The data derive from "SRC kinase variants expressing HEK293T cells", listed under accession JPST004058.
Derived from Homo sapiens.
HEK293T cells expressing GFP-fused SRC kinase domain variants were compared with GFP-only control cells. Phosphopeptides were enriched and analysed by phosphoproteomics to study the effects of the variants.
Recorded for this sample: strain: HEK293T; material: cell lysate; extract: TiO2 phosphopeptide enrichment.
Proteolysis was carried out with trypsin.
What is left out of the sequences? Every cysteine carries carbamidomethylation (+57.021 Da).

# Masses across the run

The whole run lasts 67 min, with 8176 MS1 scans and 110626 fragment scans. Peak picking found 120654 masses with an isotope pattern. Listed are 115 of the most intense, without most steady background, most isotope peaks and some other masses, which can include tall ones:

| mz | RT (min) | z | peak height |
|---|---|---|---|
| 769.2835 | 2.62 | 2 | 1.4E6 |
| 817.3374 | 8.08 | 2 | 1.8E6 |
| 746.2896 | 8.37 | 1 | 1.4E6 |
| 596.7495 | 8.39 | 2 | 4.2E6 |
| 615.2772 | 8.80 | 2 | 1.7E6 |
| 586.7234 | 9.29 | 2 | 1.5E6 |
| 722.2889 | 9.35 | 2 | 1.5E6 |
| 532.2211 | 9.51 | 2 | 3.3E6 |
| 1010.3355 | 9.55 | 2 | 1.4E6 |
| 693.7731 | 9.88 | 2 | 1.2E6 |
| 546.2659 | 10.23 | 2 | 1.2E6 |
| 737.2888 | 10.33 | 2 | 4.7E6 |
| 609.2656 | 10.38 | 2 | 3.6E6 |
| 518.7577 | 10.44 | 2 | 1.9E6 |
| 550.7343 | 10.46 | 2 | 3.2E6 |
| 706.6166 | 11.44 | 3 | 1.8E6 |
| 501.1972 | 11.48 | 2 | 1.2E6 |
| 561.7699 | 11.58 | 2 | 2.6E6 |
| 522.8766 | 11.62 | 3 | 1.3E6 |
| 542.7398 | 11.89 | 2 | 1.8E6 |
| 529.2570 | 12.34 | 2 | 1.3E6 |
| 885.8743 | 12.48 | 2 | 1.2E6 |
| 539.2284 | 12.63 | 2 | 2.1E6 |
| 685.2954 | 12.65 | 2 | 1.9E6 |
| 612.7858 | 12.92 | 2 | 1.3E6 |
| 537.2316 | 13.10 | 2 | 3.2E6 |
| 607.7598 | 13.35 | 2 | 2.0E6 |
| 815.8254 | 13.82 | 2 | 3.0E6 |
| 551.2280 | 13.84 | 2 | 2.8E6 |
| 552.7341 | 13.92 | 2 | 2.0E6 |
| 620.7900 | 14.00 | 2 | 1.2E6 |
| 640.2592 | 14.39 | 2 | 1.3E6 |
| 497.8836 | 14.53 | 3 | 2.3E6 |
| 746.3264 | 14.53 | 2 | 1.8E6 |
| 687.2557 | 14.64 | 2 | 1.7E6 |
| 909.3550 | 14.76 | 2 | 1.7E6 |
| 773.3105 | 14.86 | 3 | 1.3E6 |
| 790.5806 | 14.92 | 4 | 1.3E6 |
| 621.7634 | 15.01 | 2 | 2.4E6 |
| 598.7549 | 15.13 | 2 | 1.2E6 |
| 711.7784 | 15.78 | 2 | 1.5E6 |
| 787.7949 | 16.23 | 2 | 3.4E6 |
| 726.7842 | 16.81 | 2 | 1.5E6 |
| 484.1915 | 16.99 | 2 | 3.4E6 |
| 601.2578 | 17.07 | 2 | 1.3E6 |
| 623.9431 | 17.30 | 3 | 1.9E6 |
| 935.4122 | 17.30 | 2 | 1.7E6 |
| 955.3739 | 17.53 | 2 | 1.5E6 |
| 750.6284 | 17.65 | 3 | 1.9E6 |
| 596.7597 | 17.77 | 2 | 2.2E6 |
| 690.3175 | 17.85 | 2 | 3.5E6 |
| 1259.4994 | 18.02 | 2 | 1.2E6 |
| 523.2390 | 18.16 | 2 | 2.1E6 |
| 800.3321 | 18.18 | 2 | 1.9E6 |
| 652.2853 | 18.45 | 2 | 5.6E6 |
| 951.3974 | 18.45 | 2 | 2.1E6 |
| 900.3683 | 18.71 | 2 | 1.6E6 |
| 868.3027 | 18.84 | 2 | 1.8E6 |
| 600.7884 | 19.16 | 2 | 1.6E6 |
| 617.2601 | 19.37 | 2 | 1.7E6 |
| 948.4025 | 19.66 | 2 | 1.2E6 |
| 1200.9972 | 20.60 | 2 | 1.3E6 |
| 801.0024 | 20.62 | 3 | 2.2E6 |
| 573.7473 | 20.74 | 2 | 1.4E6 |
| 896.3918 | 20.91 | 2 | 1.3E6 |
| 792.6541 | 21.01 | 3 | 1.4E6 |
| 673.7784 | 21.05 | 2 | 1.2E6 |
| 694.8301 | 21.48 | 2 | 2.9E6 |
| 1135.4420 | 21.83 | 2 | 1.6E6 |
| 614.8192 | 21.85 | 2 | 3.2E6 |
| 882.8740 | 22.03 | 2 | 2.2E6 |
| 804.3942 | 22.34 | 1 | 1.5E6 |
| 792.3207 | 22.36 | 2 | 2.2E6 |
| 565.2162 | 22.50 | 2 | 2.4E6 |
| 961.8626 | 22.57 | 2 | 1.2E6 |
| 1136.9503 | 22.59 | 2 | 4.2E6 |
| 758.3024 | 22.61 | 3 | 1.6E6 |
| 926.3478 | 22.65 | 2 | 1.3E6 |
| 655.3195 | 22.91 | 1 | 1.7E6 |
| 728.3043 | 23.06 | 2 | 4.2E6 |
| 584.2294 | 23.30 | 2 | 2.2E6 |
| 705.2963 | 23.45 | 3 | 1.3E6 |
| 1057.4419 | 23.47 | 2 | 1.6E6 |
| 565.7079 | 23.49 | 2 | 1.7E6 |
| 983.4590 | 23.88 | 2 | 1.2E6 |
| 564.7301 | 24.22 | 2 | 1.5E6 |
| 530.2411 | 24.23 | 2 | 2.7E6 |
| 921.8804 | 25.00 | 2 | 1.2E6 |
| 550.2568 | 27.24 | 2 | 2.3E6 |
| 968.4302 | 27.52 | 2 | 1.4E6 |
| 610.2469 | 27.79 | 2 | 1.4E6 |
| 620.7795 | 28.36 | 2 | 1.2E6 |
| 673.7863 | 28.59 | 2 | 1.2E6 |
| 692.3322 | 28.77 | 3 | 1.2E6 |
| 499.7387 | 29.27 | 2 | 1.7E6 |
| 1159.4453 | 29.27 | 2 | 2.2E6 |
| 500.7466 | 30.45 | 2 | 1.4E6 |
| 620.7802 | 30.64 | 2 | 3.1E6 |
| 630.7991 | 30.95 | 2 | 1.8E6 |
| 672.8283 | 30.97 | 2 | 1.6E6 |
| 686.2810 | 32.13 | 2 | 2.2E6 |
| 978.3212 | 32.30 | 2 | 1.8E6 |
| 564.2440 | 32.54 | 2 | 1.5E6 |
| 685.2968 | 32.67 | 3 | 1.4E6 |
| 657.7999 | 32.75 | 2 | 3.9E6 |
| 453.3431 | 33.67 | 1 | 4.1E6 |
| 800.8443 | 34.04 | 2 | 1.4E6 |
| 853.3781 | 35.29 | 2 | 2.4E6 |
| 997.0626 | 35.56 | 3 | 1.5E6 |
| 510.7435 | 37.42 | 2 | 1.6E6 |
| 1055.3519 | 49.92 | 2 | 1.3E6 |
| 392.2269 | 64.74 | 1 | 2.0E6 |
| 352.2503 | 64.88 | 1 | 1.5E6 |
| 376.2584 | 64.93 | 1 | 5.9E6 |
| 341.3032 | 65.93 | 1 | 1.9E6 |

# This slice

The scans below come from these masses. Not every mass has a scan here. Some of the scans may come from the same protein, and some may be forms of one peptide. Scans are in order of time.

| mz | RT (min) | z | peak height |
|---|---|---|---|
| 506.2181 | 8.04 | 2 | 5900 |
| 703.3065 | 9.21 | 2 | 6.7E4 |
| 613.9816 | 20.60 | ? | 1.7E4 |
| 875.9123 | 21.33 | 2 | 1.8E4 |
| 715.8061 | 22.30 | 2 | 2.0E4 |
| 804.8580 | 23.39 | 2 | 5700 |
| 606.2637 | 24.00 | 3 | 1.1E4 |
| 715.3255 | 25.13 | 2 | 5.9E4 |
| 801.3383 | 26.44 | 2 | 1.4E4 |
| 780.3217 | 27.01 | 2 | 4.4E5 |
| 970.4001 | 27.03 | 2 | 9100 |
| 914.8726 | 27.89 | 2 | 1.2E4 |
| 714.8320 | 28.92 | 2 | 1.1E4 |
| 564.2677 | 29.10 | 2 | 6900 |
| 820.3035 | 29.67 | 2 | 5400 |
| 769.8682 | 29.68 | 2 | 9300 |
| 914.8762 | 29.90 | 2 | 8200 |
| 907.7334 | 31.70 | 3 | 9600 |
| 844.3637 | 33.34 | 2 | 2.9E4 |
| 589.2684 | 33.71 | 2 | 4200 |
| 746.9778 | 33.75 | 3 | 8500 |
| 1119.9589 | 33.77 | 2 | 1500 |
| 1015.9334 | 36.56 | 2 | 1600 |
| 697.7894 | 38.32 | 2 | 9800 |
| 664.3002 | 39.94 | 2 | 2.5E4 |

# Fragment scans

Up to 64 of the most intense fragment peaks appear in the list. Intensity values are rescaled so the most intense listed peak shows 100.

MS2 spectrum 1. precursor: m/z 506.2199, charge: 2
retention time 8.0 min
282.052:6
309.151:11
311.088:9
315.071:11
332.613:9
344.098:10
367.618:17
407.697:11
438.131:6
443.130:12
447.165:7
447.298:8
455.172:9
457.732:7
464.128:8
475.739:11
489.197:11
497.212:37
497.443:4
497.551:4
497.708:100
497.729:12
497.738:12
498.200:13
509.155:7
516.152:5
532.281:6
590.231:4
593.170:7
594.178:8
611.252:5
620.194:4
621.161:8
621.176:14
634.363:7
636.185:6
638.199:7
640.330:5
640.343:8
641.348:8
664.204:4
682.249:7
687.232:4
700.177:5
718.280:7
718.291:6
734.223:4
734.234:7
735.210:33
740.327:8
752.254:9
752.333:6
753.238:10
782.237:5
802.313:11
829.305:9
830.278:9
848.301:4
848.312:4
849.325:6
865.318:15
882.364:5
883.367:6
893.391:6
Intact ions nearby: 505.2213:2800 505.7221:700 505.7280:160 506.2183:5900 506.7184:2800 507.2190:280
Proposed peptide: QY[Phospho]HENIK
Probability: 0.99
From: Nuclear receptor corepressor 2 (NCOR2, Q9Y618)
Marked peaks: y5 (640.34), y6 (883.37), b3 (509.16), b4 (638.20), b5 (752.25), b6 (865.32), b4-H2O (620.19), b4-NH3 (621.18), b4-NH3^2+ (311.09), b5-H2O (734.23), b5-NH3 (735.21), b5-H2O^2+ (367.62), b6-NH3 (848.30), a2 (344.10), precursor-H2O^2+ (497.21), precursor-NH3^2+ (497.71)

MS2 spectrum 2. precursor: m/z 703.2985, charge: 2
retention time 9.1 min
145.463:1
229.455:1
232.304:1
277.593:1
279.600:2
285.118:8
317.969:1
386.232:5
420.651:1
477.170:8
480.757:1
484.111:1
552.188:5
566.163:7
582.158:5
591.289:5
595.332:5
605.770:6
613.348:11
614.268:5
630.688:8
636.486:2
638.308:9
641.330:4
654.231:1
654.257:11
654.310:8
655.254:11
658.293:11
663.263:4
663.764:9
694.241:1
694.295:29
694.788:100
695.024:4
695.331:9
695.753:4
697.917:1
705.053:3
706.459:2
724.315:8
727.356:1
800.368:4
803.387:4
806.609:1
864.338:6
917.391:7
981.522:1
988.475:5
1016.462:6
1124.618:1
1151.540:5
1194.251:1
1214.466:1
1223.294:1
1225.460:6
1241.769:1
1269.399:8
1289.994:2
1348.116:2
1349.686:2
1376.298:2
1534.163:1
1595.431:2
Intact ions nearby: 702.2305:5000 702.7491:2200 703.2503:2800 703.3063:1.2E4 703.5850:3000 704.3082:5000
Proposed peptide: QRQEVCQSY[Phospho]K
Probability: 0.85
Next best: something else (confidence 0.15)
From: Annexin A6 (ANXA6, P08133)
Marked peaks: y3 (477.17), y6 (864.34), b5 (641.33), b8 (1016.46), precursor-H3PO4^2+ (654.31), precursor-H2O^2+ (694.30), precursor-NH3^2+ (694.79)

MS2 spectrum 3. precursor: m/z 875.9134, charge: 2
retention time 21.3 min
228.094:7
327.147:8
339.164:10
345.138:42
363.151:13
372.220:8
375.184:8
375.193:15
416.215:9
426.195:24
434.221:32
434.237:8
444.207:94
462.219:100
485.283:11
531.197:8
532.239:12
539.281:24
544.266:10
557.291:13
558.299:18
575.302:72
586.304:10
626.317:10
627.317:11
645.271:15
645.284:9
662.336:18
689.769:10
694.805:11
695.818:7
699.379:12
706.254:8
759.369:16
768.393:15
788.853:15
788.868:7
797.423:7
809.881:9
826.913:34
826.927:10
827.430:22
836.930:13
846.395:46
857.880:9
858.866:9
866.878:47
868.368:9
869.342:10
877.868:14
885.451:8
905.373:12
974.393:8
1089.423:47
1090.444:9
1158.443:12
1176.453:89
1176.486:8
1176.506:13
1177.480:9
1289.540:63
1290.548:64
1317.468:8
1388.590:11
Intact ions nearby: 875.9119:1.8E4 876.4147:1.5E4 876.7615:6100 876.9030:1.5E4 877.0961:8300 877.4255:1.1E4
Proposed peptide: RVTNDIS[Phospho]PESSPGVGR
Probability: 0.85
Next best: something else (confidence 0.15)
From: Pericentriolar material 1 protein (PCM1, Q15154)
Marked peaks: y5 (485.28), y9 (885.45), b5 (586.30), b6 (699.38), b15^2+ (788.85), y9-H2O^2+ (434.22), b7-H3PO4 (768.39), a5 (558.30), precursor-H3PO4^2+ (826.93)

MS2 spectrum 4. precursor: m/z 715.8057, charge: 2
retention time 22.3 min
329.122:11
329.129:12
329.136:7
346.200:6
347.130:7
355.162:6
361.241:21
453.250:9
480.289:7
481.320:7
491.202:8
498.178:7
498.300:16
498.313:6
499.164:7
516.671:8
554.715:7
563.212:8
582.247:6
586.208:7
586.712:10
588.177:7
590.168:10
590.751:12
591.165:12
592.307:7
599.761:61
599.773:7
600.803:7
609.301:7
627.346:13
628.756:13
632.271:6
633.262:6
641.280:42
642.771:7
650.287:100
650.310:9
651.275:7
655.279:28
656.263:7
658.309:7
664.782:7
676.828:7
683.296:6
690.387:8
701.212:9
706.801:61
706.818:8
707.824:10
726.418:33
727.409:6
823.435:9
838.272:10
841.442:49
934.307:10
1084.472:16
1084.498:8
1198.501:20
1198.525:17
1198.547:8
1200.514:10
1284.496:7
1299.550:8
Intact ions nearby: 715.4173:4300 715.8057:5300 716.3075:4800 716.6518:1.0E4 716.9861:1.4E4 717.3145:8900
Proposed peptide: MTNY[Phospho]DVEHTIK
Probability: 0.99
From: Annexin A6 (ANXA6, P08133)
Marked peaks: y3 (361.24), y4 (498.30), y5 (627.35), y6 (726.42), y7 (841.44), y8 (1084.47), y9 (1198.53), y9^2+ (599.76), y10 (1299.55), y10^2+ (650.29), b4 (590.17), b9^2+ (586.21), b10 (1284.50), y4-H2O (480.29), y7-H2O (823.44), y9-H2O^2+ (590.75), y10-H2O^2+ (641.28), b3-H2O (329.13), precursor-H2O^2+ (706.80)

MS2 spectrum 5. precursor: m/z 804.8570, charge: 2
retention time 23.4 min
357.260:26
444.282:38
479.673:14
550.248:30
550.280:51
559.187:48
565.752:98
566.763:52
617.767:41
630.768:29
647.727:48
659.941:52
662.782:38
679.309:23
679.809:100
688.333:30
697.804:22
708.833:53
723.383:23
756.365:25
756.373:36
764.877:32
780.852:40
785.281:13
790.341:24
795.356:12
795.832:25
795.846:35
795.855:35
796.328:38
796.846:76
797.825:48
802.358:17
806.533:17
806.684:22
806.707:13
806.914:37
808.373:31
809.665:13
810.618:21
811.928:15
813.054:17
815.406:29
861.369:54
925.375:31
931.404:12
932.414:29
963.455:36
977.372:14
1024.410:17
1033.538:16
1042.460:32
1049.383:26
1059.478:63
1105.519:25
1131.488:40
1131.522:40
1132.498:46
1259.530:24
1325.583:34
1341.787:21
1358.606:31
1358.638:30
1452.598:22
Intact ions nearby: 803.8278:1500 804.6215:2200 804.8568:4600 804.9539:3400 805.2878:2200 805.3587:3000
Proposed peptide: SYVEAQEDY[Phospho]LRR
Probability: 0.99
From: Nuclear receptor corepressor 2 (NCOR2, Q9Y618)
Marked peaks: y5 (802.36), y6 (931.40), y8^2+ (565.75), y9 (1259.53), y10 (1358.61), y10^2+ (679.81), b5 (550.25), precursor-H2O^2+ (795.86)

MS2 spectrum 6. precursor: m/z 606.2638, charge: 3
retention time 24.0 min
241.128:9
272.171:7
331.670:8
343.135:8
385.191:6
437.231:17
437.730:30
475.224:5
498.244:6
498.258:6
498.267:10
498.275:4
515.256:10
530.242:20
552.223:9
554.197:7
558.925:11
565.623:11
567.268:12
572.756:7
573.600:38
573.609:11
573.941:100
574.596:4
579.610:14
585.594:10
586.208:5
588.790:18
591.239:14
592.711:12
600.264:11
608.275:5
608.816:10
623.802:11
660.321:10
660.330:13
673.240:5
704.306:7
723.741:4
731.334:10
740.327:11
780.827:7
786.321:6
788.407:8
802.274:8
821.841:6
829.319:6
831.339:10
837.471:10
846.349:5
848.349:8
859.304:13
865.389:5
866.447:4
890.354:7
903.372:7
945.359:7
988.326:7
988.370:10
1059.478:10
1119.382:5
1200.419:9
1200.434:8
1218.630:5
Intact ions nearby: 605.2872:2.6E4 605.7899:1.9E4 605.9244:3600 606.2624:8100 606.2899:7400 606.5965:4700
Proposed peptide: TRT[Phospho]DSTSDGRPAWMR
Probability: 0.50
Next best: T[Phospho]RTDSTSDGRPAWMR (confidence 0.25); TRTDS[Phospho]TSDGRPAWMR (confidence 0.20)
Positional isomers that this scan does not fully resolve.
From: Cytoplasmic dynein 1 heavy chain 1 (DYNC1H1, Q14204)
Marked peaks (first sequence): y5 (660.33), y7^2+ (437.23), y10^2+ (588.79), b4 (554.20), b7 (829.32), b14^2+ (821.84), b2-NH3 (241.13), b7-H3PO4 (731.33), b8-H3PO4 (846.35), b9-H3PO4 (903.37), b10-H3PO4 (1059.48), b10-H3PO4^2+ (530.24), precursor-H3PO4^3+ (573.61), precursor-H2O^3+ (600.26)

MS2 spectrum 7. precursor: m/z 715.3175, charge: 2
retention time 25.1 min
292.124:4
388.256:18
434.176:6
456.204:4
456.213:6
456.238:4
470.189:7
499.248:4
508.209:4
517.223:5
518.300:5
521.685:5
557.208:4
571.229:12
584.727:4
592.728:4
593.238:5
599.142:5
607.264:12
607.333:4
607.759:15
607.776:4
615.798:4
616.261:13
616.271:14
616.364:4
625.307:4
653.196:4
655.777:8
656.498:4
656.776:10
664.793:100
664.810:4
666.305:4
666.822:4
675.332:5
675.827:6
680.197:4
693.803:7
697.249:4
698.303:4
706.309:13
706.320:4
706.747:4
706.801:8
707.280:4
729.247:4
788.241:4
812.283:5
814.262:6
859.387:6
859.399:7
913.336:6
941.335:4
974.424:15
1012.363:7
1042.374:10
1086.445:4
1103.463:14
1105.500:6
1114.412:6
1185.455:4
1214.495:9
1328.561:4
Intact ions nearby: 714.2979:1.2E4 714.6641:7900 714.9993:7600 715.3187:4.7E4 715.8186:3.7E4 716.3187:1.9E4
Proposed peptide: TPQEDY[Phospho]VEAAVK
Probability: 0.99
From: Pre-mRNA-splicing factor ATP-dependent RNA helicase PRP16 (DHX38, Q92620)
Marked peaks: y4 (388.26), y6 (616.36), y7 (859.40), y8 (974.42), y9 (1103.46), y10^2+ (616.26), y11 (1328.56), y11^2+ (664.79), b4 (456.21), b5 (571.23), b6 (814.26), b7 (913.34), b8 (1042.37), y9-NH3 (1086.45), y10-NH3 (1214.50), y10-H2O^2+ (607.26), y10-NH3^2+ (607.76), y11-H2O^2+ (655.78), precursor-H2O^2+ (706.31), precursor-NH3^2+ (706.80), int. PQED (470.19), int. PQEDY[Phospho]V (812.28)

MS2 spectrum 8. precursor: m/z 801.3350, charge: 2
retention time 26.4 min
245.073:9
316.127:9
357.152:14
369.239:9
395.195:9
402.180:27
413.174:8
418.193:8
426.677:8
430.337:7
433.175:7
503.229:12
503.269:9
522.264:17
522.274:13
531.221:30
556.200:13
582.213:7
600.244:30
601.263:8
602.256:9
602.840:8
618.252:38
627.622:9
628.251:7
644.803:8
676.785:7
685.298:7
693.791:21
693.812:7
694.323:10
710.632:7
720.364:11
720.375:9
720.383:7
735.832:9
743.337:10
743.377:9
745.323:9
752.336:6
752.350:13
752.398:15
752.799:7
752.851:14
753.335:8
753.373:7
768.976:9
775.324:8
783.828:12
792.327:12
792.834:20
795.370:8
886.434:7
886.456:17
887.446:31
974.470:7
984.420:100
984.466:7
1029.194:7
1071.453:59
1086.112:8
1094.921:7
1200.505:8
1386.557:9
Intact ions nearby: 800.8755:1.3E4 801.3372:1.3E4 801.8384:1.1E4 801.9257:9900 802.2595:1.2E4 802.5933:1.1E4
Proposed peptide: SQWESPS[Phospho]PTPSYR
Probability: 0.90
Next best: SQWESPSPT[Phospho]PSYR (confidence 0.05)
Positional isomers that this scan does not fully resolve.
From: Pre-mRNA-splicing factor ATP-dependent RNA helicase PRP16 (DHX38, Q92620)
Marked peaks (first sequence): y4 (522.26), y6 (720.36), y8 (984.42), y9 (1071.45), y10 (1200.51), y11 (1386.56), y11^2+ (693.79), b3 (402.18), b4 (531.22), b5 (618.25), y7-H3PO4^2+ (395.20), y8-H3PO4 (886.43), y11-H3PO4^2+ (644.80), b5-H2O (600.24), a4 (503.23), precursor-H3PO4^2+ (752.35), precursor-H2O^2+ (792.33), precursor-NH3^2+ (792.83), int. WE (316.13), precursor-H3PO4^2+ M+1 (752.85)

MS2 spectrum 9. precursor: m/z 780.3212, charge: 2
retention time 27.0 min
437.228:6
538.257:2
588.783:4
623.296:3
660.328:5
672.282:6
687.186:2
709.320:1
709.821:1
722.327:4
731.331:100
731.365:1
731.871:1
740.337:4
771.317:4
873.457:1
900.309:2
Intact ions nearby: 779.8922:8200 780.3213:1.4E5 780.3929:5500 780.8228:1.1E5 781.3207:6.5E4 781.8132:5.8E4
Proposed peptide: TDS[Phospho]TSDGRPAWMR
Probability: 0.85
Next best: something else (confidence 0.15)
From: Cytoplasmic dynein 1 heavy chain 1 (DYNC1H1, Q14204)
Marked peaks: y5 (660.33), y7 (873.46), y7^2+ (437.23), y9^2+ (538.26), y10^2+ (588.78), y11^2+ (672.28), b6 (687.19), b8 (900.31), y11-H3PO4^2+ (623.30), precursor-H3PO4^2+ (731.33), precursor-H2O^2+ (771.32)

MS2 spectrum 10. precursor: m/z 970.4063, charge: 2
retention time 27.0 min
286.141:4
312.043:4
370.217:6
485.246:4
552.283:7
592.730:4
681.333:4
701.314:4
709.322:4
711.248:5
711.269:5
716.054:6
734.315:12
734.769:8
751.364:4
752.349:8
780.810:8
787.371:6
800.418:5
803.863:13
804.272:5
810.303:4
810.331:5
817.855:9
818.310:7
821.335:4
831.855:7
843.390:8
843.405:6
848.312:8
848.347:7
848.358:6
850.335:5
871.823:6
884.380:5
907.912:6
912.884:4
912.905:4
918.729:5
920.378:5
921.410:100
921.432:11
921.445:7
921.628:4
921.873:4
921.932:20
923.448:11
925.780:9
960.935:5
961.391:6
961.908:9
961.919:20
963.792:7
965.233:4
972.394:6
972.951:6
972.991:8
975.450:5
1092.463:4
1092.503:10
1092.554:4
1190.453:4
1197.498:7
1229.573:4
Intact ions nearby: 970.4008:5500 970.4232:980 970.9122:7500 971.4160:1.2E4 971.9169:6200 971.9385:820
Proposed peptide: S[Phospho]SLVDEHPEDAEFEQK
Probability: 0.75
Next best: SS[Phospho]LVDEHPEDAEFEQK (confidence 0.15)
Positional isomers that this scan does not fully resolve.
From: Pericentriolar material 1 protein (PCM1, Q15154)
Marked peaks (first sequence): y6 (751.36), y9 (1092.50), y14^2+ (843.39), b6 (711.27), b7 (848.31), b15-H3PO4^2+ (848.36), precursor-H3PO4^2+ (921.41), precursor-H2O^2+ (961.39)

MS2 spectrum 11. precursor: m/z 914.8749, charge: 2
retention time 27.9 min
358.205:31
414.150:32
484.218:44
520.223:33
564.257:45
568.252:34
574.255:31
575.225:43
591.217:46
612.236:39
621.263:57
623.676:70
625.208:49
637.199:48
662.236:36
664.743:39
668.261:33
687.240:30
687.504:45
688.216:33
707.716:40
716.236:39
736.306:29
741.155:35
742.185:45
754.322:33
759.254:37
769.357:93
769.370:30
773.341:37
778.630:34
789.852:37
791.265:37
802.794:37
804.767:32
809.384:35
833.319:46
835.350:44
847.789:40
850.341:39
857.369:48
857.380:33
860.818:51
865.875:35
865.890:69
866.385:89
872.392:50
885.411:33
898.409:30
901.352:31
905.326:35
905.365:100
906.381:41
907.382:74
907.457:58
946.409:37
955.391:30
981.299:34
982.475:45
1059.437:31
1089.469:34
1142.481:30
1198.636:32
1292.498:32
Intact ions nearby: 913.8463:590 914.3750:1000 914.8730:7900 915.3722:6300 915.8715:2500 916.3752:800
Proposed peptide: GKYS[Phospho]DDTPLPTPSY[Phospho]K
Probability: 0.45
Next best: GKYSDDT[Phospho]PLPTPSY[Phospho]K (confidence 0.10); something else (confidence 0.45)
Positional isomers that this scan does not fully resolve.
From: Pre-mRNA-splicing factor ATP-dependent RNA helicase PRP16 (DHX38, Q92620), if the peptide is right
Marked peaks (first sequence): y7 (885.41), y8 (982.48), y6-H2O (754.32), y13-H3PO4^2+ (773.34), b14-NH3^2+ (833.32), precursor-H3PO4^2+ (865.89), precursor-H3PO4^2+ M+1 (866.39)

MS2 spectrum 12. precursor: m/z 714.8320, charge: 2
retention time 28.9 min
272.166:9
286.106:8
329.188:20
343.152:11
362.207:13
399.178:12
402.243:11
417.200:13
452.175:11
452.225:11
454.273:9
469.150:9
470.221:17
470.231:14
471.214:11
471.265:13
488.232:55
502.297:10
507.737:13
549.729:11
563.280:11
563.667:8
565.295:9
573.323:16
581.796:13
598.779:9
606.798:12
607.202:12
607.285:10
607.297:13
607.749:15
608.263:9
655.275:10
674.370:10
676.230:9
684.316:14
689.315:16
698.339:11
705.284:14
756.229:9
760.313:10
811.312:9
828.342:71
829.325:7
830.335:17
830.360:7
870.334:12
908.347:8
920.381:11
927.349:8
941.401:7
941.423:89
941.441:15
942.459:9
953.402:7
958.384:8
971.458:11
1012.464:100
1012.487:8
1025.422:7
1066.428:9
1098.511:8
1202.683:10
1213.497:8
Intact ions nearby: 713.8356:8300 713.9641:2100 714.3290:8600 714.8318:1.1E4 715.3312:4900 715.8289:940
Proposed peptide: ESSLALNY[Phospho]AAGPR
Probability: 0.99
From: Nuclear receptor corepressor 2 (NCOR2, Q9Y618)
Marked peaks: y3 (329.19), y5 (471.27), y7 (828.34), y8 (941.42), y8^2+ (471.21), y9 (1012.46), y10^2+ (563.28), y11^2+ (606.80), b4 (417.20), b5 (488.23), b8 (958.38), y7-NH3 (811.31), b3-H2O (286.11), b5-H2O (470.22), b7-NH3 (698.34), y11^2+ M+1 (607.30)

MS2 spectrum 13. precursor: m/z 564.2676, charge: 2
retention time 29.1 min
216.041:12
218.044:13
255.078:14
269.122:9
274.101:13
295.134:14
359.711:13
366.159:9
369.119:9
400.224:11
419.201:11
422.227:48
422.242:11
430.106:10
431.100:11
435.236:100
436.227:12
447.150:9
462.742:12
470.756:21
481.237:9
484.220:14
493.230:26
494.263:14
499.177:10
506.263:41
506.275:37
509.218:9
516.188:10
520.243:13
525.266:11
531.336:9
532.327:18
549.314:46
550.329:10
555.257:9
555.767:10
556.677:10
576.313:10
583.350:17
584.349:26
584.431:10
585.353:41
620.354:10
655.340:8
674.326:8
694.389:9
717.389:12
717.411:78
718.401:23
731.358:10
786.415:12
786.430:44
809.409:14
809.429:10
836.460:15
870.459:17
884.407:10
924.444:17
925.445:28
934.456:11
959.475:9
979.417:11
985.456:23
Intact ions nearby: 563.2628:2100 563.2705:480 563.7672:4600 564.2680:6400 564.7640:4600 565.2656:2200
Proposed peptide: AATS[Phospho]PALFNR
Probability: 0.99
From: Cytoplasmic dynein 1 heavy chain 1 (DYNC1H1, Q14204)
Marked peaks: y3 (436.23), y4 (549.31), y5 (620.35), y6 (717.41), y7 (884.41), y8 (985.46), y8^2+ (493.23), y3-NH3 (419.20), y7-H3PO4 (786.43), y8-H2O^2+ (484.22), b6-H3PO4 (481.24), precursor-H2O^2+ (555.26)

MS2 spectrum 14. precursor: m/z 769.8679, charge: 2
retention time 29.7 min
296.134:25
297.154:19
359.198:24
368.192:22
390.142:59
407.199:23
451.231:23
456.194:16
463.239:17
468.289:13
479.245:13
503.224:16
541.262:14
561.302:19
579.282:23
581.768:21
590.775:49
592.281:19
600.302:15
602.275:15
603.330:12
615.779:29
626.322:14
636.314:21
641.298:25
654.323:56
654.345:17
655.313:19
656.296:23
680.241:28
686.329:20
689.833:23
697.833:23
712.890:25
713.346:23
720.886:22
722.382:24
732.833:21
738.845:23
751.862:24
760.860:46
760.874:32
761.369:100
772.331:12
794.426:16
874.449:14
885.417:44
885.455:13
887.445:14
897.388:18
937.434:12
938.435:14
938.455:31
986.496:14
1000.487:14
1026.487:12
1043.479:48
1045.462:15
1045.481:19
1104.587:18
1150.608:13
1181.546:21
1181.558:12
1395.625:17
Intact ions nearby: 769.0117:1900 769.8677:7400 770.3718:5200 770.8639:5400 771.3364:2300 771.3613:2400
Proposed peptide: GSITHGTPADVLY[Phospho]K
Probability: 0.99
From: Nuclear receptor corepressor 2 (NCOR2, Q9Y618)
Marked peaks: y2 (390.14), y3 (503.22), y7 (885.42), y9 (1043.48), y10^2+ (590.78), y11^2+ (641.30), y12^2+ (697.83), b4 (359.20), b7 (654.32), b10 (937.43), y10-H2O^2+ (581.77), y13-NH3^2+ (732.83), b7-H2O (636.31), a7 (626.32), precursor-H3PO4^2+ (720.89), precursor-H2O^2+ (760.86), int. THG (296.13)

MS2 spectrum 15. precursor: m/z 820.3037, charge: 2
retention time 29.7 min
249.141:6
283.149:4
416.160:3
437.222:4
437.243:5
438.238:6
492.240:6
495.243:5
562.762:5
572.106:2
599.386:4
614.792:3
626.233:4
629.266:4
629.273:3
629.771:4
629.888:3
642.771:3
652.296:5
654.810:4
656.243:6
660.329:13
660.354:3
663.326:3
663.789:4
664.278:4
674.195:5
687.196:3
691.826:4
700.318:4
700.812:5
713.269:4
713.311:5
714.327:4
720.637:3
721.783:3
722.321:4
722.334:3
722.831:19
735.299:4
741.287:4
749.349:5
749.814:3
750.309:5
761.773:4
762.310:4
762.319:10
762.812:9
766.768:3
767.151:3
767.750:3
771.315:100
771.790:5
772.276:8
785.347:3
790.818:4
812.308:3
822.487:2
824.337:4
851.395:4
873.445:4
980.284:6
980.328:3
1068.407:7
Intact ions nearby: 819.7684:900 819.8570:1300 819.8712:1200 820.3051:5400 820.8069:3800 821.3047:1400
Proposed peptide: T[Phospho]DSTS[Phospho]DGRPAWMR
Probability: 0.30
Next best: T[Phospho]DS[Phospho]TSDGRPAWMR (confidence 0.25); TDS[Phospho]TS[Phospho]DGRPAWMR (confidence 0.15); T[Phospho]DST[Phospho]SDGRPAWMR (confidence 0.10); something else (confidence 0.20)
Positional isomers that this scan does not fully resolve.
From: Cytoplasmic dynein 1 heavy chain 1 (DYNC1H1, Q14204), if the peptide is right
Marked peaks (first sequence): y3 (492.24), y5 (660.33), y7 (873.45), y7^2+ (437.22), b6 (767.15), b8 (980.28), precursor-H3PO4^2+ (771.32)

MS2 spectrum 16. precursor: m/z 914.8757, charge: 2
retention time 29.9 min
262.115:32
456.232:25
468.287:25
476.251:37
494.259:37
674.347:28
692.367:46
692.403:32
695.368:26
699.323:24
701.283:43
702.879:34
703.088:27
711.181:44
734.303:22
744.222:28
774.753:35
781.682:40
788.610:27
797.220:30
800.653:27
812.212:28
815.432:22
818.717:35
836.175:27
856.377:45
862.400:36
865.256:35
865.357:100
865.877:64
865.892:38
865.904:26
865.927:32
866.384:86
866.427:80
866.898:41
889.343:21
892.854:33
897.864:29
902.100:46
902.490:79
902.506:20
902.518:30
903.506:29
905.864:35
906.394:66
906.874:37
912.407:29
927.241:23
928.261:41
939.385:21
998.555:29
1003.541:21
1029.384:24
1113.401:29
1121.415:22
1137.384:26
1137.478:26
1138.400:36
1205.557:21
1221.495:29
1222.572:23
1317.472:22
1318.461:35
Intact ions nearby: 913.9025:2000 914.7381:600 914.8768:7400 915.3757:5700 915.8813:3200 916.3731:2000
Proposed peptide: GKY[Phospho]S[Phospho]DDTPLPTPSYK
Probability: 0.90
From: Pre-mRNA-splicing factor ATP-dependent RNA helicase PRP16 (DHX38, Q92620)
Marked peaks: y4 (494.26), y6 (692.37), y8 (902.51), y9 (1003.54), b5 (711.18), b7 (927.24), b9 (1137.38), y4-H2O (476.25), y6-H2O (674.35), b11-H2O (1317.47), b11-NH3 (1318.46), precursor-H3PO4^2+ (865.89), precursor-H2O^2+ (905.86)

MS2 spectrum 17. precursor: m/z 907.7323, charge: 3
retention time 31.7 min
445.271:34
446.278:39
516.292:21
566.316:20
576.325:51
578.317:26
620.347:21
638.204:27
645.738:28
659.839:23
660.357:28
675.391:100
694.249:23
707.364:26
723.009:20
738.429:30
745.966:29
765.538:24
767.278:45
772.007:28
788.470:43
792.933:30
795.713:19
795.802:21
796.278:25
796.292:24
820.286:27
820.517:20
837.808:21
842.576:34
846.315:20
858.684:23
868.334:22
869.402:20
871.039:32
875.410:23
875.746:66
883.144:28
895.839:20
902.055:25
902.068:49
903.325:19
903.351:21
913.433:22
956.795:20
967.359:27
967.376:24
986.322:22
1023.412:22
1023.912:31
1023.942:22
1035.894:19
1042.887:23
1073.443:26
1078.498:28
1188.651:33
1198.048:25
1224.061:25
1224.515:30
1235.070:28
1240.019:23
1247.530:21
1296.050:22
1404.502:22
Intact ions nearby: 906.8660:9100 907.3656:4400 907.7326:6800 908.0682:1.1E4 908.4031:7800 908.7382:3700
Proposed peptide: LNES[Phospho]DEQHQENEGTNQLVMGIQK
Probability: 0.98
From: Transcription initiation factor TFIID subunit 7 (TAF7, Q15545)
Marked peaks: y4 (445.27), y5 (576.33), y6 (675.39), y7 (788.47), y10^2+ (566.32), y11 (1188.65), y16^2+ (913.43), y21^2+ (1247.53), b10^2+ (645.74), b11 (1404.50), b12^2+ (767.28), b13^2+ (795.80), b14^2+ (846.32), b15^2+ (903.33), b16^2+ (967.36), b17^2+ (1023.91), b18^2+ (1073.44), y13-H2O^2+ (707.36), y22-NH3^2+ (1296.05), b11-NH3^2+ (694.25), b14-NH3^2+ (837.81), precursor-NH3^3+ (902.06)

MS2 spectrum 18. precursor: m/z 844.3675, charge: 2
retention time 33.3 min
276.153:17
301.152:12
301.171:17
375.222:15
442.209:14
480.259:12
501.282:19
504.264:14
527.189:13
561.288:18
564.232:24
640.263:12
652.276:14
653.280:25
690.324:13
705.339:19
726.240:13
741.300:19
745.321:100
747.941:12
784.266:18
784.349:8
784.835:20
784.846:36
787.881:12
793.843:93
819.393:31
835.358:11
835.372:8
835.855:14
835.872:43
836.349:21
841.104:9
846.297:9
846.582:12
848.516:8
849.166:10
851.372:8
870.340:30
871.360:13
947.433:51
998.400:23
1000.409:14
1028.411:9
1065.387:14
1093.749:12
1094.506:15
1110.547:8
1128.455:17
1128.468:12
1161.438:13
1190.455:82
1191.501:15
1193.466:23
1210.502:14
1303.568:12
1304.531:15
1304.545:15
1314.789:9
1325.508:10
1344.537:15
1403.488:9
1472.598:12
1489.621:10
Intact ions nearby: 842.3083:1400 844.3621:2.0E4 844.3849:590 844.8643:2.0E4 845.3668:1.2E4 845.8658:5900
Proposed peptide: TPWLY[Phospho]EQEGEVEK
Probability: 0.99
From: Pericentriolar material 1 protein (PCM1, Q15154)
Marked peaks: y2 (276.15), y3 (375.22), y4 (504.26), y5 (561.29), y6 (690.32), y8 (947.43), y9 (1190.46), y10 (1303.57), y10^2+ (652.28), y11 (1489.62), y11^2+ (745.32), y12^2+ (793.84), b5 (741.30), b6 (870.34), b7 (998.40), y11-NH3 (1472.60), y12-H2O^2+ (784.84), b4-H2O (480.26), precursor-H2O^2+ (835.36), precursor-NH3^2+ (835.86)

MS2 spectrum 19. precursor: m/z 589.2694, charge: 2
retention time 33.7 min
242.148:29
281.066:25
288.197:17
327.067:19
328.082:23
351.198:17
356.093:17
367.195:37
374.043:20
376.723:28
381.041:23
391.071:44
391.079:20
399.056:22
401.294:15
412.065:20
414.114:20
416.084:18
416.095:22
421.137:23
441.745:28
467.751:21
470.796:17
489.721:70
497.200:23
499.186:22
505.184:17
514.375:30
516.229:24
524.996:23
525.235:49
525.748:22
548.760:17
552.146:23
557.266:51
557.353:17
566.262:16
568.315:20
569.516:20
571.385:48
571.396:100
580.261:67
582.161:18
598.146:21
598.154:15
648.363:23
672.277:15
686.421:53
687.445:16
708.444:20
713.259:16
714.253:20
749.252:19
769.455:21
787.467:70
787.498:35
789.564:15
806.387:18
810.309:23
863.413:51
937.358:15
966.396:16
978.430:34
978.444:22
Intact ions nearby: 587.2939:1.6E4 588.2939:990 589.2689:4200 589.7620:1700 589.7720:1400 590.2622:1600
Proposed peptide: Y[Phospho]M[Oxidation]TDGILLR
Probability: 0.99
From: Pre-mRNA-splicing factor ATP-dependent RNA helicase PRP16 (DHX38, Q92620)
Marked peaks: y3 (401.29), y4 (514.38), y5 (571.40), y6 (686.42), y7 (787.47), y8^2+ (467.75), b2 (391.07), y7-H2O (769.46), b6-CH4SO (713.26), precursor-H2O^2+ (580.26), int. M[Oxidation]TDG (421.14)

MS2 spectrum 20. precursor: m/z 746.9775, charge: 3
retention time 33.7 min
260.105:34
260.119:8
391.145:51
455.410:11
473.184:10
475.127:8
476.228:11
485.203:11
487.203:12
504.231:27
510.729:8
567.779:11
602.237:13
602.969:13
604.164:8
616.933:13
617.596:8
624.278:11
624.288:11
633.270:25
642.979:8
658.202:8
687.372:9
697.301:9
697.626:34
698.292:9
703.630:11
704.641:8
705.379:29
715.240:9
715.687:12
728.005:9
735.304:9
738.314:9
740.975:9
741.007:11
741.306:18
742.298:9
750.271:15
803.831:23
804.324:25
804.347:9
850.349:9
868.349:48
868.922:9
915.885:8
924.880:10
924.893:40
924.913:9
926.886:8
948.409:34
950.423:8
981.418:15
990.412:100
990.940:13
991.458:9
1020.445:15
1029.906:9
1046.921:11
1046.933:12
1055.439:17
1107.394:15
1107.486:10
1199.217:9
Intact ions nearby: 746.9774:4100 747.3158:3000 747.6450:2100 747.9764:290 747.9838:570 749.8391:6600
Proposed peptide: MQMLEDEDDLAY[Phospho]AETEKK
Probability: 0.99
From: Cytoplasmic dynein 1 heavy chain 1 (DYNC1H1, Q14204)
Marked peaks: y6 (705.38), y7 (948.41), y10^2+ (624.28), y13^2+ (803.83), y14^2+ (868.35), y15^2+ (924.89), y15^3+ (616.93), y16^2+ (990.41), b2 (260.11), b3 (391.15), b4 (504.23), b5 (633.27), b9 (1107.39), b17^2+ (1046.92), y6-H2O (687.37), y15-H2O^2+ (915.89), y16-H2O^2+ (981.42), b4-NH3 (487.20), precursor-H2O^3+ (740.98), precursor-NH3^3+ (741.31), int. EDDL (473.18), int. DEDD (475.13)

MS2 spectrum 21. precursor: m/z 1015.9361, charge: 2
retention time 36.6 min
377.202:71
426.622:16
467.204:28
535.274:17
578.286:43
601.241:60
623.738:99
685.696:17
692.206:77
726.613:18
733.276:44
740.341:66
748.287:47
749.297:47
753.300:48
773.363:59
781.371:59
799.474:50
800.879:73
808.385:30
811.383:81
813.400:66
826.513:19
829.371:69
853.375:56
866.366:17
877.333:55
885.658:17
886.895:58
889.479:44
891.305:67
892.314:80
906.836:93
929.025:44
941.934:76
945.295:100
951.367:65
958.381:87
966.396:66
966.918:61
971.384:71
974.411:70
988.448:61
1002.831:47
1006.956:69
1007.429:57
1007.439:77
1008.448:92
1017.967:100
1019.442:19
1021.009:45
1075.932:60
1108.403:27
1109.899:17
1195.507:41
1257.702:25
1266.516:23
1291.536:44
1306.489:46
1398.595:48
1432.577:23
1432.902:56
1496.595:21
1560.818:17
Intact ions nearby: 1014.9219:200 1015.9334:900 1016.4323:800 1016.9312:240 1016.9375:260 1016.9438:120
Proposed peptide: MQMLEDEDDLAYAETEK
Probability: 0.90
From: Cytoplasmic dynein 1 heavy chain 1 (DYNC1H1, Q14204)
Marked peaks: y3 (377.20), y6 (740.34), y7 (811.38), y12 (1398.60), b6 (748.29), b7 (877.33), b11 (1291.54), y11-NH3 (1266.52), precursor-NH3^2+ (1007.43)

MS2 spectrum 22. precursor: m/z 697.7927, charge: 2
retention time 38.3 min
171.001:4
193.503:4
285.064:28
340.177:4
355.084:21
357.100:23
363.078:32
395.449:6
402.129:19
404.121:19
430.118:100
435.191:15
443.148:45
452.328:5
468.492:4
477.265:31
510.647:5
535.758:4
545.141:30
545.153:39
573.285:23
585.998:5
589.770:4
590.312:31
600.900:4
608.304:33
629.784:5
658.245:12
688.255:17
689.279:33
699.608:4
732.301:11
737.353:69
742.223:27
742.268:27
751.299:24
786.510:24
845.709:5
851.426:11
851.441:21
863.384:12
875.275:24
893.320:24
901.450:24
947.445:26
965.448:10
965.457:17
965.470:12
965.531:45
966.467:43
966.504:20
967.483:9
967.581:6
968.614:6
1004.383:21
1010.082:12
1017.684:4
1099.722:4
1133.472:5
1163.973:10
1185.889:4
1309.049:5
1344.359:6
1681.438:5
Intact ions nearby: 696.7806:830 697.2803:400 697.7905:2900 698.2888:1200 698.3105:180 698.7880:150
Proposed peptide: Y[Phospho]WDLM[Oxidation]NLSEK
Probability: 0.90
From: GTP-binding protein 4 (GTPBP4, Q9BZE4)
Marked peaks: y5 (590.31), y6 (737.35), y8 (965.46), b2 (430.12), b3 (545.14), y5-NH3 (573.29), y8-H2O (947.45), precursor-NH3^2+ (689.28)

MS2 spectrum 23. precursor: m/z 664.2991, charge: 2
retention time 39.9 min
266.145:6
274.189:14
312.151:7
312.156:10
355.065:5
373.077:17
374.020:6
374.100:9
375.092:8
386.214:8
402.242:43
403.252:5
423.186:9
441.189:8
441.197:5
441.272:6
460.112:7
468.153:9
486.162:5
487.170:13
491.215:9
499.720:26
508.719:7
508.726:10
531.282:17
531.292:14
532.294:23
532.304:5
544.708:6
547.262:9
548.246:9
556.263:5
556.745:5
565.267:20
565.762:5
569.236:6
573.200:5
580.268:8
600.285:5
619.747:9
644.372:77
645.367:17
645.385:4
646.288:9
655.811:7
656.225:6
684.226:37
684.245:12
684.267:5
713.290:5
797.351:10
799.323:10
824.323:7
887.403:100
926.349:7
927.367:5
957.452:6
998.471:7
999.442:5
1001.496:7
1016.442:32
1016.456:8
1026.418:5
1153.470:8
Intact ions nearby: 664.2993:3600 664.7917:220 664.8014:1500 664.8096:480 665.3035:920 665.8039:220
Proposed peptide: [Gln->pyro-Glu]-QSLEY[Phospho]LEQVR
Probability: 0.99
From: GTP-binding protein 4 (GTPBP4, Q9BZE4)
Marked peaks: y2 (274.19), y3 (402.24), y4 (531.29), y5 (644.37), y6 (887.40), y7 (1016.44), y7^2+ (508.73), y8^2+ (565.27), b3 (312.16), b4 (441.20), b5 (684.23), b7 (926.35), b9 (1153.47), y7-H2O^2+ (499.72), y8-H2O^2+ (556.26), y8-NH3^2+ (556.75), b4-H2O (423.19), int. EY[Phospho] (373.08), int. LEY[Phospho]-H2O (468.15), int. LEY[Phospho] (486.16)

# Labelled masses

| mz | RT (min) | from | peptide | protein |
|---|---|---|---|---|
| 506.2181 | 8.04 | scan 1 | QY[Phospho]HENIK | NCOR2 |
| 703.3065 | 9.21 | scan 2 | QRQEVCQSY[Phospho]K | ANXA6 |
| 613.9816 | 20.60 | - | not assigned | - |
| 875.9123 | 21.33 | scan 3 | RVTNDIS[Phospho]PESSPGVGR | PCM1 |
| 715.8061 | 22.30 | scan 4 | MTNY[Phospho]DVEHTIK | ANXA6 |
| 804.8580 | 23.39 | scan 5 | SYVEAQEDY[Phospho]LRR | NCOR2 |
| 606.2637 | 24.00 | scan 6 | TRT[Phospho]DSTSDGRPAWMR (site uncertain) | DYNC1H1 |
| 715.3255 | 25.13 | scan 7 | TPQEDY[Phospho]VEAAVK | DHX38 |
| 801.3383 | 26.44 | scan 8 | SQWESPS[Phospho]PTPSYR (site uncertain) | DHX38 |
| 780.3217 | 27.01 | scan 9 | TDS[Phospho]TSDGRPAWMR | DYNC1H1 |
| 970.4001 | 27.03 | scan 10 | S[Phospho]SLVDEHPEDAEFEQK (site uncertain) | PCM1 |
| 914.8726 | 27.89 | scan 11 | GKYS[Phospho]DDTPLPTPSY[Phospho]K (only a guess) | DHX38, if the peptide is right |
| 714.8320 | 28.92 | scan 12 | ESSLALNY[Phospho]AAGPR | NCOR2 |
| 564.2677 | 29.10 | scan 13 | AATS[Phospho]PALFNR | DYNC1H1 |
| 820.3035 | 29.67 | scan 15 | T[Phospho]DSTS[Phospho]DGRPAWMR (only a guess) | DYNC1H1, if the peptide is right |
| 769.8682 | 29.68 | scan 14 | GSITHGTPADVLY[Phospho]K | NCOR2 |
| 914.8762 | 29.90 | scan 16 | GKY[Phospho]S[Phospho]DDTPLPTPSYK | DHX38 |
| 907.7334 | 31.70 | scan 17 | LNES[Phospho]DEQHQENEGTNQLVMGIQK | TAF7 |
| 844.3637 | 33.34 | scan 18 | TPWLY[Phospho]EQEGEVEK | PCM1 |
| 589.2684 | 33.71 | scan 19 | Y[Phospho]M[Oxidation]TDGILLR | DHX38 |
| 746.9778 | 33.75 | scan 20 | MQMLEDEDDLAY[Phospho]AETEKK | DYNC1H1 |
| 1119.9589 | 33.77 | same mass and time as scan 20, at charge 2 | MQMLEDEDDLAY[Phospho]AETEKK | DYNC1H1 |
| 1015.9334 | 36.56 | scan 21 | MQMLEDEDDLAYAETEK | DYNC1H1 |
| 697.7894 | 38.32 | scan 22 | Y[Phospho]WDLM[Oxidation]NLSEK | GTPBP4 |
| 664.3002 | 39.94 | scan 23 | [Gln->pyro-Glu]-QSLEY[Phospho]LEQVR | GTPBP4 |

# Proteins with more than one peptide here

- Scans 1, 5, 12 and 14: 4 peptides of Nuclear receptor corepressor 2 (NCOR2, Q9Y618). These scans cover residues 265-271, 1227-1240, 1362-1373 and 1717-1729 of its 2514 residues.
- Scans 2 and 4: 2 peptides of Annexin A6 (ANXA6, P08133). These scans cover residues 54-63 and 569-579 of its 673 residues.
- Scans 3, 10 and 18: 3 peptides of Pericentriolar material 1 protein (PCM1, Q15154). These scans cover residues 59-74, 643-658 and 1209-1221 of its 2024 residues.
- Scans 6, 9, 13, 20 and 21: 5 peptides of Cytoplasmic dynein 1 heavy chain 1 (DYNC1H1, Q14204). These scans cover residues 3079-3088 and 4346-4378 of its 4646 residues. Scan 15 may belong here too.
- Scans 7, 8, 16 and 19: 4 peptides of Pre-mRNA-splicing factor ATP-dependent RNA helicase PRP16 (DHX38, Q92620). These scans cover residues 228-240, 259-273, 627-635 and 718-729 of its 1227 residues. Scan 11 may belong here too.
- Scans 22 and 23: 2 peptides of GTP-binding protein 4 (GTPBP4, Q9BZE4). These scans cover residues 146-155 and 416-425 of its 634 residues.